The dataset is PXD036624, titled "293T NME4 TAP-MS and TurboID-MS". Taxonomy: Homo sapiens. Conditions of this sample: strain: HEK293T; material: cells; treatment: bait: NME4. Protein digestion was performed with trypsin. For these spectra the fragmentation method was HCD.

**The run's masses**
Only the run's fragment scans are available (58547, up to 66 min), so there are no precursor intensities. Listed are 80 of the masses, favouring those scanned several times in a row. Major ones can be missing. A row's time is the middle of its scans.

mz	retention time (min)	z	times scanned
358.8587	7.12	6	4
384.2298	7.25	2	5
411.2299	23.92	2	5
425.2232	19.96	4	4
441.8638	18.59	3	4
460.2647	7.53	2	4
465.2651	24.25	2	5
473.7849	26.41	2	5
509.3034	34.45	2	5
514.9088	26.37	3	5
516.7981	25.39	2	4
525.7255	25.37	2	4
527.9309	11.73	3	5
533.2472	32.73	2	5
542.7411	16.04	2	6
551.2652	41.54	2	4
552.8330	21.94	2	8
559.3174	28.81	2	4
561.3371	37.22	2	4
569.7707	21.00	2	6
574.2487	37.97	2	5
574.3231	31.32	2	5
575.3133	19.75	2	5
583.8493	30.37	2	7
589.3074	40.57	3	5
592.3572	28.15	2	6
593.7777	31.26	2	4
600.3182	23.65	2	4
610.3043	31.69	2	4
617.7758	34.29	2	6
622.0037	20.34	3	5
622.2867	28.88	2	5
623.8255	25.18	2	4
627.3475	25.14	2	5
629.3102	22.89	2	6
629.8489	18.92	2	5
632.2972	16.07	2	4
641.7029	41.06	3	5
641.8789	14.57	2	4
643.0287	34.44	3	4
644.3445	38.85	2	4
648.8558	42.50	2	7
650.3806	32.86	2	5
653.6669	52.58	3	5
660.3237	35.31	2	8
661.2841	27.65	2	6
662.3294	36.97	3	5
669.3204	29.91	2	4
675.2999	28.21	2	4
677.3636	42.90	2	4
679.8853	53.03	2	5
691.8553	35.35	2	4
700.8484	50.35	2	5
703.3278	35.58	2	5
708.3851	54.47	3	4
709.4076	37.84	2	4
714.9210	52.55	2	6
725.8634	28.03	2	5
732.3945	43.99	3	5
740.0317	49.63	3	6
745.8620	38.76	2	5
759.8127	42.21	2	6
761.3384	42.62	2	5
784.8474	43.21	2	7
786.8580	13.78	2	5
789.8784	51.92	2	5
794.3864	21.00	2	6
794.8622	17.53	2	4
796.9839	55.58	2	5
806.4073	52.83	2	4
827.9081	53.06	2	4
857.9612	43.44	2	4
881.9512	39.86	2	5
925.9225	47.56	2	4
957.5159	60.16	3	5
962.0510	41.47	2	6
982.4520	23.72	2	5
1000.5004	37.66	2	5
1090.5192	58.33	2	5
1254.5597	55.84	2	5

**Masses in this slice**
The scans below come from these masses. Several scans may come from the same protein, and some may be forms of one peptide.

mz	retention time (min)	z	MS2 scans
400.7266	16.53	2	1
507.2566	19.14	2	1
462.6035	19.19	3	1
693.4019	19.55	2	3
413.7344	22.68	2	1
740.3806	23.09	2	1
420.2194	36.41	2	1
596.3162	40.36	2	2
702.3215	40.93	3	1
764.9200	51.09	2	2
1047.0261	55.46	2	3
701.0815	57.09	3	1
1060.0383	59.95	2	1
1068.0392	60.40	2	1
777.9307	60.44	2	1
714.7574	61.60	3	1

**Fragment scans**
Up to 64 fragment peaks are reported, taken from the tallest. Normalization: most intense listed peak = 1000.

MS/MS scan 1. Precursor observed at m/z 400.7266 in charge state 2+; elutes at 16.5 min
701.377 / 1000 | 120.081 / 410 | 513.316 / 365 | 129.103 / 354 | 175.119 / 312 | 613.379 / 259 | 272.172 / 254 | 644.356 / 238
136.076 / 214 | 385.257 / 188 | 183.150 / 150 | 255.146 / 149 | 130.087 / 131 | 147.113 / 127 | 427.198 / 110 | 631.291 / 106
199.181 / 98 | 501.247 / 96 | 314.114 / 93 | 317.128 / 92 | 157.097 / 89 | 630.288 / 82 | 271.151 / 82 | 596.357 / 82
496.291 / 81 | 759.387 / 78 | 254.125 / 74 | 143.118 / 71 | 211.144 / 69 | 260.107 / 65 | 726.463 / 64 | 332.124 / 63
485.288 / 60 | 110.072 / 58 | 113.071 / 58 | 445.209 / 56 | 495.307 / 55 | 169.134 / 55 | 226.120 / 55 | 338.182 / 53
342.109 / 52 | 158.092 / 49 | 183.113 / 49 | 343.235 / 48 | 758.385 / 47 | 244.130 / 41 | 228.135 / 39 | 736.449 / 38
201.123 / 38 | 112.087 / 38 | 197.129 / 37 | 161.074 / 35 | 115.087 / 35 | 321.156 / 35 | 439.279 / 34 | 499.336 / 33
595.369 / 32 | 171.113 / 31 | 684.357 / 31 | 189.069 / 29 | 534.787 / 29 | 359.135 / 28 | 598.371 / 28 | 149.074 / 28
Suggested sequence: VGMQIPR (0.99)
Protein: NADH-ubiquinone oxidoreductase 75 kDa subunit, mitochondrial (NDUFS1, P28331)
What each peak is:
ion	m/z
immonium R-17	112.087
a2	129.103
b2	157.097
y1-17	158.092
GM-28 internal	161.074
y1	175.119
IP-28 internal	183.150
GM internal	189.069
IP internal	211.144
y2-17	255.146
MQ internal	260.107
y2	272.172
GMQ internal	317.128
y3	385.257
y4-18	495.307
y4-17	496.291
y4	513.316
y5	644.356
y6-17	684.357
y6	701.377

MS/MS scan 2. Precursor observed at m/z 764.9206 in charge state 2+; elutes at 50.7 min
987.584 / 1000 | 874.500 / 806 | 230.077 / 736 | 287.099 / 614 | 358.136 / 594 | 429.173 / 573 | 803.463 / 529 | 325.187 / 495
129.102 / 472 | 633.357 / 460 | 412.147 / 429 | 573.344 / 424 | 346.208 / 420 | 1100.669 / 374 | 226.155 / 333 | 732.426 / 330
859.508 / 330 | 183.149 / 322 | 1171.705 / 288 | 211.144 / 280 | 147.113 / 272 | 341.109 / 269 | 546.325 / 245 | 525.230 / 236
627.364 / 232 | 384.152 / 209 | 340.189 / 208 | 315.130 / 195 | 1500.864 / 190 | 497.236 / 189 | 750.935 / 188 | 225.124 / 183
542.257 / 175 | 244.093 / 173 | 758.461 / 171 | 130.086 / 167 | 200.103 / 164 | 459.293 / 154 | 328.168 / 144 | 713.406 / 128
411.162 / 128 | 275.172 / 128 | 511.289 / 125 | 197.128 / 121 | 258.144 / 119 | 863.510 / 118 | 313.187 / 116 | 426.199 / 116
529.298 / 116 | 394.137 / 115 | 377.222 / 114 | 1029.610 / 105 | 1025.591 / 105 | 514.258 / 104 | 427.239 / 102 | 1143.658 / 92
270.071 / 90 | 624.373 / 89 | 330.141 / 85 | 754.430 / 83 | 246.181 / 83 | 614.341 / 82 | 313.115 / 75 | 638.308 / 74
Suggested sequence: NDGAAILAAVSSIAQK (0.99)
Protein: NADH-ubiquinone oxidoreductase 75 kDa subunit, mitochondrial (NDUFS1, P28331)
What each peak is:
ion	m/z
y1-18	129.102
y1-17	130.086
y1	147.113
AQ internal	200.103
b2	230.077
DGA internal	244.093
y2-17	258.144
b3-17	270.071
y2	275.172
b3	287.099
IAQ internal	313.187
DGAA internal	315.130
a4	330.141
b4-17	341.109
y3	346.208
b4	358.136
b5-18	411.162
b5-17	412.147
b5	429.173
y4	459.293
b6-17	525.230
y5-17	529.298
b6	542.257
y5	546.325
y6	633.357
b7-17	638.308
y7	732.426
y8	803.463
y9	874.500
y10	987.584
y11	1100.669
y12	1171.705

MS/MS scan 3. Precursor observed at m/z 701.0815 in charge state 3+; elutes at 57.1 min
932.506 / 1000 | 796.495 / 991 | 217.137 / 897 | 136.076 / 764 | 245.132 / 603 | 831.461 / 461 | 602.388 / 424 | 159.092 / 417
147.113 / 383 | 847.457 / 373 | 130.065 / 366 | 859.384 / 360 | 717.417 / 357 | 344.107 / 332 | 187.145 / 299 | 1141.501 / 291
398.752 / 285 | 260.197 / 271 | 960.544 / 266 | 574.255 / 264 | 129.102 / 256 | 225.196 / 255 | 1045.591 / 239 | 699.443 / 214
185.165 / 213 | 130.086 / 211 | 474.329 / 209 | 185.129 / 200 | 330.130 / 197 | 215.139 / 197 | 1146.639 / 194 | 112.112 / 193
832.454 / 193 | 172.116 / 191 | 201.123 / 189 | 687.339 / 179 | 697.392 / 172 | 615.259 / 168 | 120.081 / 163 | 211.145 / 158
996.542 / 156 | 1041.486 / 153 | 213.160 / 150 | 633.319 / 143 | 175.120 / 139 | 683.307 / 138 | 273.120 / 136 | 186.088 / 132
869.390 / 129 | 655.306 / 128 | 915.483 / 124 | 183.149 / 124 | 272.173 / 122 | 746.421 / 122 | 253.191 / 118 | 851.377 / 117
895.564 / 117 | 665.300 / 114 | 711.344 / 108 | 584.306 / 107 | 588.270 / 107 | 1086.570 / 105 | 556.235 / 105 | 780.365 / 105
Suggested sequence: LVN[Deamidated]QQLLADPLVPPQLTIK (0.65) or LVNQ[Deamidated]QLLADPLVPPQLTIK (0.15) or LVNQQ[Deamidated]LLADPLVPPQLTIK (0.15)
Same sequence; the site is what is uncertain.
Protein: NADH-ubiquinone oxidoreductase 75 kDa subunit, mitochondrial (NDUFS1, P28331)
What each peak is for the leading candidate:
ion	m/z
y1-18	129.102
y1-17	130.086
y1	147.113
a2	185.165
b2	213.160
y2	260.197
y7^2	398.752
y4	474.329
b5	584.306
y5	602.388
b6	697.392
y6	699.443
y7	796.495
y8	895.564
b9	996.542

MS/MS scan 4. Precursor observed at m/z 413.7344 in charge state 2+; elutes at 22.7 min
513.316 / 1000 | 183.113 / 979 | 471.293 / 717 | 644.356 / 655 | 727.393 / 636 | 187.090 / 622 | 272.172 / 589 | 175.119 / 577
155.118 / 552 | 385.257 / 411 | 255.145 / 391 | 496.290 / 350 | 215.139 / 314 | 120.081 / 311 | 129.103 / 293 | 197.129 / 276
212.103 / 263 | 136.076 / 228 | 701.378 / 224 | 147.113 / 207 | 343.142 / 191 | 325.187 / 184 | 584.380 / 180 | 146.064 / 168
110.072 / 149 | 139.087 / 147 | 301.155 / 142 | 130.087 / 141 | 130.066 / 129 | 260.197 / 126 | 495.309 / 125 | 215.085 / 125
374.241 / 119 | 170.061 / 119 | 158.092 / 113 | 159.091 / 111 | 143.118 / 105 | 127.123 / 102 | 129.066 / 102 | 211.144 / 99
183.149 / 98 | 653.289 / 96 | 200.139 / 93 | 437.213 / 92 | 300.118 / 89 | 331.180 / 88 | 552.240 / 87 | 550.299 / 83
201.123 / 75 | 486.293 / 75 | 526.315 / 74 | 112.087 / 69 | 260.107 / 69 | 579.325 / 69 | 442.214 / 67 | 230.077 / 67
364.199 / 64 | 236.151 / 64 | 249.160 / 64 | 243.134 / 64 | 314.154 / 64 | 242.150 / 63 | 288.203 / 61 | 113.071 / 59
Compared with scan 1, the neutral mass is about 26.02 Da heavier. The peaks in common include scan 1's y1, y2, y3, y4, y5 and y6. Shifted by that mass: that scan's b2 to 183.113.
Suggested sequence: [Delta:H(2)C(2)]-VGMQIPR (0.85) or none of these (0.15)
Protein: NADH-ubiquinone oxidoreductase 75 kDa subunit, mitochondrial (NDUFS1, P28331)
What each peak is:
ion	m/z
immonium R-17	112.087
a2	155.118
y1-17	158.092
y1	175.119
b2	183.113
IP-28 internal	183.149
IP internal	211.144
QI internal	242.150
y2-17	255.145
MQ internal	260.107
y2	272.172
b3	314.154
y3	385.257
b4	442.214
y4-17	496.290
y4	513.316
y5	644.356
y6	701.378

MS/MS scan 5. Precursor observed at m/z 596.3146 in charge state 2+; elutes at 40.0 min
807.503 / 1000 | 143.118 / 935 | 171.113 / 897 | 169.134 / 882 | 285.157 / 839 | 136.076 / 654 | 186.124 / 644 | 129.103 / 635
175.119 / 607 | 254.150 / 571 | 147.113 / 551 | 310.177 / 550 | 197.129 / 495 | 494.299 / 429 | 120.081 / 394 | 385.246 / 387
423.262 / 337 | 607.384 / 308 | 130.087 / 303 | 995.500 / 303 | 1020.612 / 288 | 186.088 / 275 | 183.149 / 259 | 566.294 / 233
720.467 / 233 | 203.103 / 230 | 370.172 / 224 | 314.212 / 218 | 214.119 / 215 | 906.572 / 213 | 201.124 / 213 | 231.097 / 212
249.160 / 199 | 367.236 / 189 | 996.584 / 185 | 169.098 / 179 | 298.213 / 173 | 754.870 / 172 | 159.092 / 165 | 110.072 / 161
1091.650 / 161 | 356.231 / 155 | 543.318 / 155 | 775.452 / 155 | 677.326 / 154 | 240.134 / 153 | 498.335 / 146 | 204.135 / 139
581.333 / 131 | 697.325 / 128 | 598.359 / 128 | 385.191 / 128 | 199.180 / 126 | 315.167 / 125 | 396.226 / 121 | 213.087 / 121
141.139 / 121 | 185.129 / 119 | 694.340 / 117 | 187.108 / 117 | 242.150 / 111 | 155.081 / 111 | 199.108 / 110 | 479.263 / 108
Suggested sequence: [Delta:H(2)C(2)]-VAGMLQSFQGK (0.90)
Protein: NADH-ubiquinone oxidoreductase 75 kDa subunit, mitochondrial (NDUFS1, P28331)
What each peak is:
ion	m/z
immonium F	120.081
y1-18	129.103
y1-17	130.087
y1	147.113
a2	169.134
y2-18	186.124
y2-17	187.108
b2	197.129
y2	204.135
b3	254.150
y3-17	315.167
b4	385.191
y4	479.263
y5	566.294
y6-17	677.326
y9	995.500

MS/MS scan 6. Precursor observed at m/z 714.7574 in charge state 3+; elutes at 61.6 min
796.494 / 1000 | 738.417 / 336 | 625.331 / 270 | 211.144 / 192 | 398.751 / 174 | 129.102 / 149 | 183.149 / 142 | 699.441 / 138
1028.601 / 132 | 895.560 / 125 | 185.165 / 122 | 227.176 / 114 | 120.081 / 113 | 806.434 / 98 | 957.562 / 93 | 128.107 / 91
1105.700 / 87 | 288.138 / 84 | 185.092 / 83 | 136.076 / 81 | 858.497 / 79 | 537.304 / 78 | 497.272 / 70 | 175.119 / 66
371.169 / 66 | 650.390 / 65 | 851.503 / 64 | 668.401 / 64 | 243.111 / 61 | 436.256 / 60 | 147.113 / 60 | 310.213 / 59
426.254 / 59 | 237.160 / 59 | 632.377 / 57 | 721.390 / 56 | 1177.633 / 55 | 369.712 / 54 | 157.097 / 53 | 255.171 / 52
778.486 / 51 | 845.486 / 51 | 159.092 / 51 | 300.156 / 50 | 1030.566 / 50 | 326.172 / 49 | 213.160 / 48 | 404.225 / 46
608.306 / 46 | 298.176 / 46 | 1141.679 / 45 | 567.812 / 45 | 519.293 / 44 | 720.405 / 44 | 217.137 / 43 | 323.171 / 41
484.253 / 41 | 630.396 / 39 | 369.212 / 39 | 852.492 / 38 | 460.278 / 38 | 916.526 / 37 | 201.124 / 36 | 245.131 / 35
Suggested sequence: [Acetyl]-LVNQQLLADPLVPPQLTIK (0.70) or none of these (0.30)
Protein: NADH-ubiquinone oxidoreductase 75 kDa subunit, mitochondrial (NDUFS1, P28331), if the peptide is right
What each peak is:
ion	m/z
a1	128.107
y1-18	129.102
y1	147.113
PL-28 internal	183.149
LV-28 internal	185.165
PL internal	211.144
LV internal	213.160
a2	227.176
b2-18	237.160
NQ internal	243.111
b2	255.171
LAD internal	300.156
PLV internal	310.213
PPQ internal	323.171
DPL internal	326.172
b3	369.212
NQQ internal	371.169
y7^2	398.751
PPQL internal	436.256
NQQL internal	484.253
b4	497.272
PPQLT internal	537.304
b5-17	608.306
b5	625.331
PLVPPQ internal	632.377
PPQLTI internal	650.390
y6	699.441
b6-18	720.405
b6-17	721.390
b6	738.417
y7-18	778.486
y7	796.494
b7	851.503
y8	895.560
y10	1105.700

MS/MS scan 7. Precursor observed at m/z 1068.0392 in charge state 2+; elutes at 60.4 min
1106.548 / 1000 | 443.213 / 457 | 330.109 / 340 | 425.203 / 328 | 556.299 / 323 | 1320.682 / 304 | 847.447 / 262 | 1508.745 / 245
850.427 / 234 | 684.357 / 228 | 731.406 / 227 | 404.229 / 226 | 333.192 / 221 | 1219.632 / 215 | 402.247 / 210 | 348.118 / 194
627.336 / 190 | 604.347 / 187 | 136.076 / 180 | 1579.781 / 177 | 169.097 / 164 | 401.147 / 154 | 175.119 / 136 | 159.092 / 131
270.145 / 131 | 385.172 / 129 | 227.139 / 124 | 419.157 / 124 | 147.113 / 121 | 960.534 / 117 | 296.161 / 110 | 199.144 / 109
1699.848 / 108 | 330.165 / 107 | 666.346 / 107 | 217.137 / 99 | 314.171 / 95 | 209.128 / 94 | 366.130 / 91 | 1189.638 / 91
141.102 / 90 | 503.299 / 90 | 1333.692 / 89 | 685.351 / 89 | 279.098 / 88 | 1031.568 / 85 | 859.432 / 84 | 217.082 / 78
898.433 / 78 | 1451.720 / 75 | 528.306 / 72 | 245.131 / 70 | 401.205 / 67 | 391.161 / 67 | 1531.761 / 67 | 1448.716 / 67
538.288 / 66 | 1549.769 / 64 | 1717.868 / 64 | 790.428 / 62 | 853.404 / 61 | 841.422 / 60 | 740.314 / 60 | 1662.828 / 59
Suggested sequence: [Acetyl]-ALSEIAGMTLPYDTLDQVR (0.85) or none of these (0.15)
Protein: NADH-ubiquinone oxidoreductase 75 kDa subunit, mitochondrial (NDUFS1, P28331)
What each peak is:
ion	m/z
immonium Y	136.076
y1	175.119
a2	199.144
b2-18	209.128
SE internal	217.082
b2	227.139
YD internal	279.098
b3-18	296.161
b3	314.171
LSE internal	330.165
SEIA internal	401.205
y3	402.247
b4-18	425.203
b4	443.213
a5	528.306
b5-18	538.288
b5	556.299
b6	627.336
b7-18	666.346
b7	684.357
y6	731.406
b9-18	898.433
y9	1106.548
y10	1219.632
y11	1320.682
y12	1451.720
y13	1508.745
y14	1579.781

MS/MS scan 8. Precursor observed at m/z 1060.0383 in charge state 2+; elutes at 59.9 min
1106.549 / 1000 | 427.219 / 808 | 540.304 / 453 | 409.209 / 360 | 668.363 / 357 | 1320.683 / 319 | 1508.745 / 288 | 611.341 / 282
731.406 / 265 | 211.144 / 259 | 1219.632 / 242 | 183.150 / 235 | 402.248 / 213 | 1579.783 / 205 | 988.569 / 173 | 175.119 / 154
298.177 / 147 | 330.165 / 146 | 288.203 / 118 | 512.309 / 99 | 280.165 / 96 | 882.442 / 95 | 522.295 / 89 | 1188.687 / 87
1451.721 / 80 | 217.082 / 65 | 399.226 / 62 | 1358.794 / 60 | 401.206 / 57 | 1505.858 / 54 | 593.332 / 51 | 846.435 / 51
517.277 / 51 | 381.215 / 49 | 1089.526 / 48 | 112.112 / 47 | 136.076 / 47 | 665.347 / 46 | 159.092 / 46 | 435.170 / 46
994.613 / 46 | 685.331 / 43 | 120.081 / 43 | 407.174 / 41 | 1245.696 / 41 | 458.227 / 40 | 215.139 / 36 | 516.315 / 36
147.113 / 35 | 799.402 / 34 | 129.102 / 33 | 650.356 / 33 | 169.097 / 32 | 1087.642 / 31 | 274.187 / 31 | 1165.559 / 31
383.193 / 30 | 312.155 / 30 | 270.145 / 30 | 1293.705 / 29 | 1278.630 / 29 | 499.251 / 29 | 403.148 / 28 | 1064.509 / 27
Relative to scan 7, this peptide measures about 16.00 Da lighter. The peaks in common include that scan's y3, y6, y9, y10, y11, y12, y13 and y14. Moved by the same mass: that scan's b2 to 211.144, b3 to 298.177, b4 to 427.219, b5 to 540.304, b6 to 611.341.
Suggested sequence: [Delta:H(2)C(2)]-ALSEIAGMTLPYDTLDQVR (0.90)
Protein: NADH-ubiquinone oxidoreductase 75 kDa subunit, mitochondrial (NDUFS1, P28331)
What each peak is:
ion	m/z
immonium Y	136.076
y1	175.119
a2	183.150
b2	211.144
TL internal	215.139
SE internal	217.082
y2	274.187
b3-18	280.165
b3	298.177
LSE-18 internal	312.155
LSE internal	330.165
a4	399.226
SEIA internal	401.206
y3	402.248
b4-18	409.209
b4	427.219
TLDQ internal	458.227
a5	512.309
y4	517.277
b5-18	522.295
b5	540.304
b6-18	593.332
b6	611.341
b7-18	650.356
b7	668.363
y6	731.406
b8	799.402
y7	846.435
b9-18	882.442
y9-17	1089.526
y9	1106.549
y10	1219.632
y11	1320.683
y12	1451.721
y13	1508.745
y14	1579.783

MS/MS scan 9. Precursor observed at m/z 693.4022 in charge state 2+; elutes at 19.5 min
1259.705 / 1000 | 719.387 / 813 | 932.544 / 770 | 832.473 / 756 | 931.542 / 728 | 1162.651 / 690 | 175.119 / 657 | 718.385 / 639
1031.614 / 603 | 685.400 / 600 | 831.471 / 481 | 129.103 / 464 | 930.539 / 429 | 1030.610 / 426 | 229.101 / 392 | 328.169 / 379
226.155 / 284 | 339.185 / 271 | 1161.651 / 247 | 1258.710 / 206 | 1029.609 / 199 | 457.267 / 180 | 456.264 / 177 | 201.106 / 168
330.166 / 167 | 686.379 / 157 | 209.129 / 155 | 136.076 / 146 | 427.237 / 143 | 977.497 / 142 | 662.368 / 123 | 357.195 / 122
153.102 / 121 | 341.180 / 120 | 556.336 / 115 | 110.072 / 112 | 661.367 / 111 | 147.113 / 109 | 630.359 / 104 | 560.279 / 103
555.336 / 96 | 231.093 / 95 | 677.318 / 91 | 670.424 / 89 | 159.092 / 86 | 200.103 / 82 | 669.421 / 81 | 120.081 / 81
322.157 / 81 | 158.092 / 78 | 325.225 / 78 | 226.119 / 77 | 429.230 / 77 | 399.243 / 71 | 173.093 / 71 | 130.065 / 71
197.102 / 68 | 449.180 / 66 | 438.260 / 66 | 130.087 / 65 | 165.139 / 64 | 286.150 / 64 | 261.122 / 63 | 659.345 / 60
Suggested sequence: KPMVVLGSSALQR (0.99)
Protein: NADH-ubiquinone oxidoreductase 75 kDa subunit, mitochondrial (NDUFS1, P28331)
What each peak is:
ion	m/z
y1-17	158.092
y1	175.119
b2-17	209.129
b2	226.155
y2-17	286.150
PMV internal	328.169
b3-18	339.185
b3	357.195
PMVV internal	427.237
b4	456.264
b5	555.336
y6	661.367
y7	718.385
y8	831.471
y9	930.539
y10	1029.609

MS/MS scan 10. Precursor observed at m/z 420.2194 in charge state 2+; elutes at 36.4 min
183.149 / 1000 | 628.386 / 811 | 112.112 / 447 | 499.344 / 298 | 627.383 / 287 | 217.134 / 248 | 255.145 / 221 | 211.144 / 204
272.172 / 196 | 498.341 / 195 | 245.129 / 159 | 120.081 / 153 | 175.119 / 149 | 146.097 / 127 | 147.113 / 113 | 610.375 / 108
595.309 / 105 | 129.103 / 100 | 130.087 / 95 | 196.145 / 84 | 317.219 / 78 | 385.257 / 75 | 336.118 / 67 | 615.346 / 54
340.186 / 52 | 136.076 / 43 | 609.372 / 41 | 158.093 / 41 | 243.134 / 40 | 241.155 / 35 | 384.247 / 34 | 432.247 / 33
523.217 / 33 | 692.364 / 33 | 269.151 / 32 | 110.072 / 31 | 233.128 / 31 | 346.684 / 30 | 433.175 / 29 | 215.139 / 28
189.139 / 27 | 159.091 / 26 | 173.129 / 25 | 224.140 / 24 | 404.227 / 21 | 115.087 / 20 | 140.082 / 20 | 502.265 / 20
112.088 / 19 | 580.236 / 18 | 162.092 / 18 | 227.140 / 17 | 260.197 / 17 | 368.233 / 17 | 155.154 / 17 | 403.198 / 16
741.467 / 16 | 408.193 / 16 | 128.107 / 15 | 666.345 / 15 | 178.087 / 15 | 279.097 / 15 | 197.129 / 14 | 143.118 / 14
Suggested sequence: [Delta:H(2)C(2)]-FAYDGLK (0.70) or none of these (0.30)
Protein: NADH-ubiquinone oxidoreductase 75 kDa subunit, mitochondrial (NDUFS1, P28331), if the peptide is right
What each peak is:
ion	m/z
immonium F	120.081
y1-18	129.103
y1-17	130.087
immonium Y	136.076
a1	146.097
y1	147.113
a2	217.134
b2	245.129
y2	260.197
y3	317.219
b3	408.193
y4	432.247
b4	523.217
b5	580.236
y5	595.309
y6	666.345

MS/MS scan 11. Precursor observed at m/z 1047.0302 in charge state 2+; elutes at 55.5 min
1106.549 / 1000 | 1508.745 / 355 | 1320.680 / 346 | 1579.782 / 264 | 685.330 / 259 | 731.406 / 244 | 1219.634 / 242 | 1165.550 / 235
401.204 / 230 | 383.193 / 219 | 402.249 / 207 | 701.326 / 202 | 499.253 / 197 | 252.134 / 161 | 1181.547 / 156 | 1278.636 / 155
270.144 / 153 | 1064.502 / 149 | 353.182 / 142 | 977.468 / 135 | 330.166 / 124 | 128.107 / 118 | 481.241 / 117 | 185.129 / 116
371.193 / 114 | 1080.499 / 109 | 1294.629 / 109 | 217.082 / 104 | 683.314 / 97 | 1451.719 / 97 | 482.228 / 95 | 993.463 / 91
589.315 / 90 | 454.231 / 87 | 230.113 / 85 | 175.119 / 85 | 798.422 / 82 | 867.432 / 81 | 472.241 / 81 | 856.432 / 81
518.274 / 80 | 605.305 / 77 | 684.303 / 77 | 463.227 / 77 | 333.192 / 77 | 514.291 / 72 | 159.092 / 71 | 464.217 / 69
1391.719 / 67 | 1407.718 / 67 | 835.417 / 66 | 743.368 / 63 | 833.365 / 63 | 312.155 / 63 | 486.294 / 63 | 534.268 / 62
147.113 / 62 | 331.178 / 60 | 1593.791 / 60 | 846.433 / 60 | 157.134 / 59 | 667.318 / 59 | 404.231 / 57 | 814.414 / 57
Relative to scan 8, this peptide measures about 26.02 Da lighter. The peaks in common include scan 8's y6, y7, y9, y10, y11, y12, y13 and y14. Shifted by that mass: that scan's b2 to 185.129, b4 to 401.204, b5 to 514.291.
Suggested sequence: ALSEIAGMTLPYDTLDQVR (0.99)
Protein: NADH-ubiquinone oxidoreductase 75 kDa subunit, mitochondrial (NDUFS1, P28331)
What each peak is:
ion	m/z
a2	157.134
y1	175.119
b2	185.129
SE internal	217.082
LSE-18 internal	312.155
LSE internal	330.166
EIAG internal	371.193
b4-18	383.193
b4	401.204
y3	402.249
a5	486.294
b5	514.291
y6	731.406
y7	846.433
b9-18	856.432
y9	1106.549
y10	1219.634
y11	1320.680
y12	1451.719
y13	1508.745
y14	1579.782

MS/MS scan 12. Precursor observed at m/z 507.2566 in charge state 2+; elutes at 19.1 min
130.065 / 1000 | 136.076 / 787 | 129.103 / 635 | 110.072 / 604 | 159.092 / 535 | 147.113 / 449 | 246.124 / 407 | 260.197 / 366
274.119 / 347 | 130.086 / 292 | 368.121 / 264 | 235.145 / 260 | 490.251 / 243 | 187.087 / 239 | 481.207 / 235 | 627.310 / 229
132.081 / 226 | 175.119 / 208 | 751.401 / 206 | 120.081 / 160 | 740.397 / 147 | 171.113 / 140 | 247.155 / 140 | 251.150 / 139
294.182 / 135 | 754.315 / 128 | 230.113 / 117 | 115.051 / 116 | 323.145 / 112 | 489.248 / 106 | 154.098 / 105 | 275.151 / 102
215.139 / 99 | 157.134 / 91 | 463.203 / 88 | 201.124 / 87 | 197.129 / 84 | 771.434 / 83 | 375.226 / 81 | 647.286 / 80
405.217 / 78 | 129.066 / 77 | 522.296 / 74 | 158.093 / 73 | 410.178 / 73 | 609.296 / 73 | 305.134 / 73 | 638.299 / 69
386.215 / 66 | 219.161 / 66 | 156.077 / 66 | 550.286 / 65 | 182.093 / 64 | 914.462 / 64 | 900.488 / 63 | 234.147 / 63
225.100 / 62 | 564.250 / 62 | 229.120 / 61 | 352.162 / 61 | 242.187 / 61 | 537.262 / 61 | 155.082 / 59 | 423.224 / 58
Suggested sequence: SWLHN[Deamidated]DLK (0.99)
Protein: NADH-ubiquinone oxidoreductase 75 kDa subunit, mitochondrial (NDUFS1, P28331)
What each peak is:
ion	m/z
immonium H	110.072
y1-18	129.103
y1-17	130.086
y1	147.113
immonium W	159.092
y2-18	242.187
a2	246.124
y2	260.197
b2	274.119
HN[Deamidated]D internal	368.121
y3	375.226
LHN[Deamidated]D internal	481.207
y4	490.251
y5-18	609.296
y5	627.310
y6	740.397
b6	754.315

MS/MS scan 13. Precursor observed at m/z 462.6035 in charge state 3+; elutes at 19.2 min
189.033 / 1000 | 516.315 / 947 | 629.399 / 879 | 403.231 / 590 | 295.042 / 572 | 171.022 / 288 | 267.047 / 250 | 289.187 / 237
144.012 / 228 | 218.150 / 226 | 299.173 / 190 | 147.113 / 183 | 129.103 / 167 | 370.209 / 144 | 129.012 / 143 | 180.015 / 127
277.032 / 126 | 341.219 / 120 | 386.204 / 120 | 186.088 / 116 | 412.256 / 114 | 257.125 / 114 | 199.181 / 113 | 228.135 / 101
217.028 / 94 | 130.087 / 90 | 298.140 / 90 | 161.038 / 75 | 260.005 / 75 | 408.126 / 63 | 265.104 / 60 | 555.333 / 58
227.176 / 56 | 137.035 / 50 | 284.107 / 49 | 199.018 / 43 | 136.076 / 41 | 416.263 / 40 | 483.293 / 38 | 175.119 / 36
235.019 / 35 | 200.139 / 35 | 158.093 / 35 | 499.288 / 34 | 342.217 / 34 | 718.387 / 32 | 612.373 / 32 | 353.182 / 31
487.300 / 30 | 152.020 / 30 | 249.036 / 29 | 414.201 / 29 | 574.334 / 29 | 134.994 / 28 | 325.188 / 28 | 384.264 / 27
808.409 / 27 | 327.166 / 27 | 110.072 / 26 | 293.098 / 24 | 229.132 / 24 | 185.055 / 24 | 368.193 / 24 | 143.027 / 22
The same neutral mass as scan 9, at another charge and at about the same time. Shared peaks include that scan's b5, y1 and y7.
Suggested sequence: KPMVVLGSSALQR (0.90)
Protein: NADH-ubiquinone oxidoreductase 75 kDa subunit, mitochondrial (NDUFS1, P28331)
What each peak is:
ion	m/z
y1-17	158.093
y1	175.119
y3	416.263
y4	487.300
b5	555.333
y5	574.334
y7	718.387

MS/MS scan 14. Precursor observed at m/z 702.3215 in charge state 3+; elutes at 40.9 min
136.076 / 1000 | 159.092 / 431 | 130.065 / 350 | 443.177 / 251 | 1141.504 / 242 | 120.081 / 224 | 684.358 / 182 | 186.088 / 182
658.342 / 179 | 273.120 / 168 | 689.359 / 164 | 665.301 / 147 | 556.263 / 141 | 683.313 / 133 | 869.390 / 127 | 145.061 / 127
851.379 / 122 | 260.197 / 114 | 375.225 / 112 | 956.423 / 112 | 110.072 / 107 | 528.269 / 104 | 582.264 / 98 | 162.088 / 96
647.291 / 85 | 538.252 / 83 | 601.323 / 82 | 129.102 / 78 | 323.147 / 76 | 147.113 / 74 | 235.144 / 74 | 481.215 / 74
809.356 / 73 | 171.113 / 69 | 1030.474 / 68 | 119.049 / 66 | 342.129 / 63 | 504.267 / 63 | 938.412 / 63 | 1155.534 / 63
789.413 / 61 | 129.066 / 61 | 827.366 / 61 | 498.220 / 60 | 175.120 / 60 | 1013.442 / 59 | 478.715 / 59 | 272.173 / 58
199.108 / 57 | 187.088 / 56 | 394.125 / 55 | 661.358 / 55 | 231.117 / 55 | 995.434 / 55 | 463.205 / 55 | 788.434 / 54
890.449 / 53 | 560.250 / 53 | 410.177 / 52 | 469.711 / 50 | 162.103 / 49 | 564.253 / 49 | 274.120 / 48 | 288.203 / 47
Suggested sequence: YDDIEGANYFQQANELSK (0.60) or none of these (0.40)
Protein: NADH-ubiquinone oxidoreductase 75 kDa subunit, mitochondrial (NDUFS1, P28331), if the peptide is right
What each peak is:
ion	m/z
immonium F	120.081
y1-18	129.102
immonium Y	136.076
y1	147.113
b3	394.125
y6	661.358
y7	789.413

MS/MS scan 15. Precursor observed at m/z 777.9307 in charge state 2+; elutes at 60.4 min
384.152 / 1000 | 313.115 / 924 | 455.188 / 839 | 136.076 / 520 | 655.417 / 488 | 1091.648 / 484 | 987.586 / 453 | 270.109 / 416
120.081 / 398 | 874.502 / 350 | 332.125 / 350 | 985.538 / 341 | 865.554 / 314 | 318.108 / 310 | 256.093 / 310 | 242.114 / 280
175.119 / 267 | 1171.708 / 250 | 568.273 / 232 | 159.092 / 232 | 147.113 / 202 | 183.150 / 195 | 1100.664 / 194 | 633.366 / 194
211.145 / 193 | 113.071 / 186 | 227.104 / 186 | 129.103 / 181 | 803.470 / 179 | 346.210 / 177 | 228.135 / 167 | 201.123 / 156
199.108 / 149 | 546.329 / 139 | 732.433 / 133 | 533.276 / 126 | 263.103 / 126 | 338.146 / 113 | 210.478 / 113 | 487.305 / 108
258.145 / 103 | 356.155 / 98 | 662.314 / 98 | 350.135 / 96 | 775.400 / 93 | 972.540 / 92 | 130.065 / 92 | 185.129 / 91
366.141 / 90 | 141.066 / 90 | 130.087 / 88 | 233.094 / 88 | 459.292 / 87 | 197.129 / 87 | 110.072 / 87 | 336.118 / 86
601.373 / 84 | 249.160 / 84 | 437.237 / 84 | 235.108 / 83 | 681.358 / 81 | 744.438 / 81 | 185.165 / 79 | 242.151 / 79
Relative to scan 2, this peptide measures about 26.02 Da heavier. Shared peaks include scan 2's y4, y5, y7, y8, y9, y10, y11 and y12. Shifted by that mass: scan 2's b2 to 256.093, b3 to 313.115, b4 to 384.152, b5 to 455.188, b6 to 568.273.
Suggested sequence: [Delta:H(2)C(2)]-NDGAAILAAVSSIAQK (0.90)
Protein: NADH-ubiquinone oxidoreductase 75 kDa subunit, mitochondrial (NDUFS1, P28331)
What each peak is:
ion	m/z
a1	113.071
y1-18	129.103
y1-17	130.087
b1	141.066
y1	147.113
AI internal	185.129
SI internal	201.123
AAV internal	242.151
b2	256.093
y2-17	258.145
b3	313.115
y3	346.210
a4	356.155
b4-18	366.141
b4	384.152
b5	455.188
y4	459.292
y5	546.329
b6	568.273
b7	681.358
y7	732.433
y8	803.470
y9	874.502
y10	987.586
y11	1100.664
y12	1171.708

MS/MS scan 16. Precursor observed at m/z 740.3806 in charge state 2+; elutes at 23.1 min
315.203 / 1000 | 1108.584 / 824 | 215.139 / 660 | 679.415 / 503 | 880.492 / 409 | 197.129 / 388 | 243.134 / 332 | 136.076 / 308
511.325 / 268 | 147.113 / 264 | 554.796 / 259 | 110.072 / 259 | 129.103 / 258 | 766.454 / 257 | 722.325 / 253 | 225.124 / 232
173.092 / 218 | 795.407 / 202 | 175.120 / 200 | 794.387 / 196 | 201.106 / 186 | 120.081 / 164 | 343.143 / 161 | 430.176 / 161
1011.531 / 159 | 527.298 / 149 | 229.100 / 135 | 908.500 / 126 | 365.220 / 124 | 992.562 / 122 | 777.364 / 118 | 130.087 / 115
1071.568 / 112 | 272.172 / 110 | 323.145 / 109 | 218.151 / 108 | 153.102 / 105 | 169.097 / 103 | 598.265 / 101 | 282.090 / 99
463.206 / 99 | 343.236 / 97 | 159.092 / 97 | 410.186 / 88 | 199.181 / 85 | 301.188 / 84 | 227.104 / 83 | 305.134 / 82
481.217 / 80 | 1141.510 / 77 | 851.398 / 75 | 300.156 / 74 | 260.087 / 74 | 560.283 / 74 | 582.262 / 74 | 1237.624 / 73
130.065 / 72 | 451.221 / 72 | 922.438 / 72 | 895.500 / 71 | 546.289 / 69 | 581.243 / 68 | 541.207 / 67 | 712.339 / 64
Suggested sequence: not identified

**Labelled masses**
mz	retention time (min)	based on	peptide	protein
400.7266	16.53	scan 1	VGMQIPR	NDUFS1
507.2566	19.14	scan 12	SWLHN[Deamidated]DLK	NDUFS1
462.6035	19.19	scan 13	KPMVVLGSSALQR	NDUFS1
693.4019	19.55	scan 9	KPMVVLGSSALQR	NDUFS1
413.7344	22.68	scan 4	[Delta:H(2)C(2)]-VGMQIPR	NDUFS1
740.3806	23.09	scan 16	unlabelled	-
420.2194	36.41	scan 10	[Delta:H(2)C(2)]-FAYDGLK (uncertain)	NDUFS1, if the peptide is right
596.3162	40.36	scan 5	[Delta:H(2)C(2)]-VAGMLQSFQGK	NDUFS1
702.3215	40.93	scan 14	YDDIEGANYFQQANELSK (uncertain)	NDUFS1, if the peptide is right
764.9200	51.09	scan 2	NDGAAILAAVSSIAQK	NDUFS1
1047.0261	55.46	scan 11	ALSEIAGMTLPYDTLDQVR	NDUFS1
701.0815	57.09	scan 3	LVN[Deamidated]QQLLADPLVPPQLTIK (site uncertain)	NDUFS1
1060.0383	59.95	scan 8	[Delta:H(2)C(2)]-ALSEIAGMTLPYDTLDQVR	NDUFS1
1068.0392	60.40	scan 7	[Acetyl]-ALSEIAGMTLPYDTLDQVR	NDUFS1
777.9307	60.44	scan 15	[Delta:H(2)C(2)]-NDGAAILAAVSSIAQK	NDUFS1
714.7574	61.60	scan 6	[Acetyl]-LVNQQLLADPLVPPQLTIK (uncertain)	NDUFS1, if the peptide is right

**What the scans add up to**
- Scans 1, 2, 3, 4, 5, 7, 8, 9, 11, 12, 13 and 15: 7 peptides of NADH-ubiquinone oxidoreductase 75 kDa subunit, mitochondrial (NDUFS1, P28331). These scans cover residues 56-62, 326-336, 421-428, 471-499, 625-643 and 674-692 of its 727 residues. Scans 6, 10 and 14 may belong here too.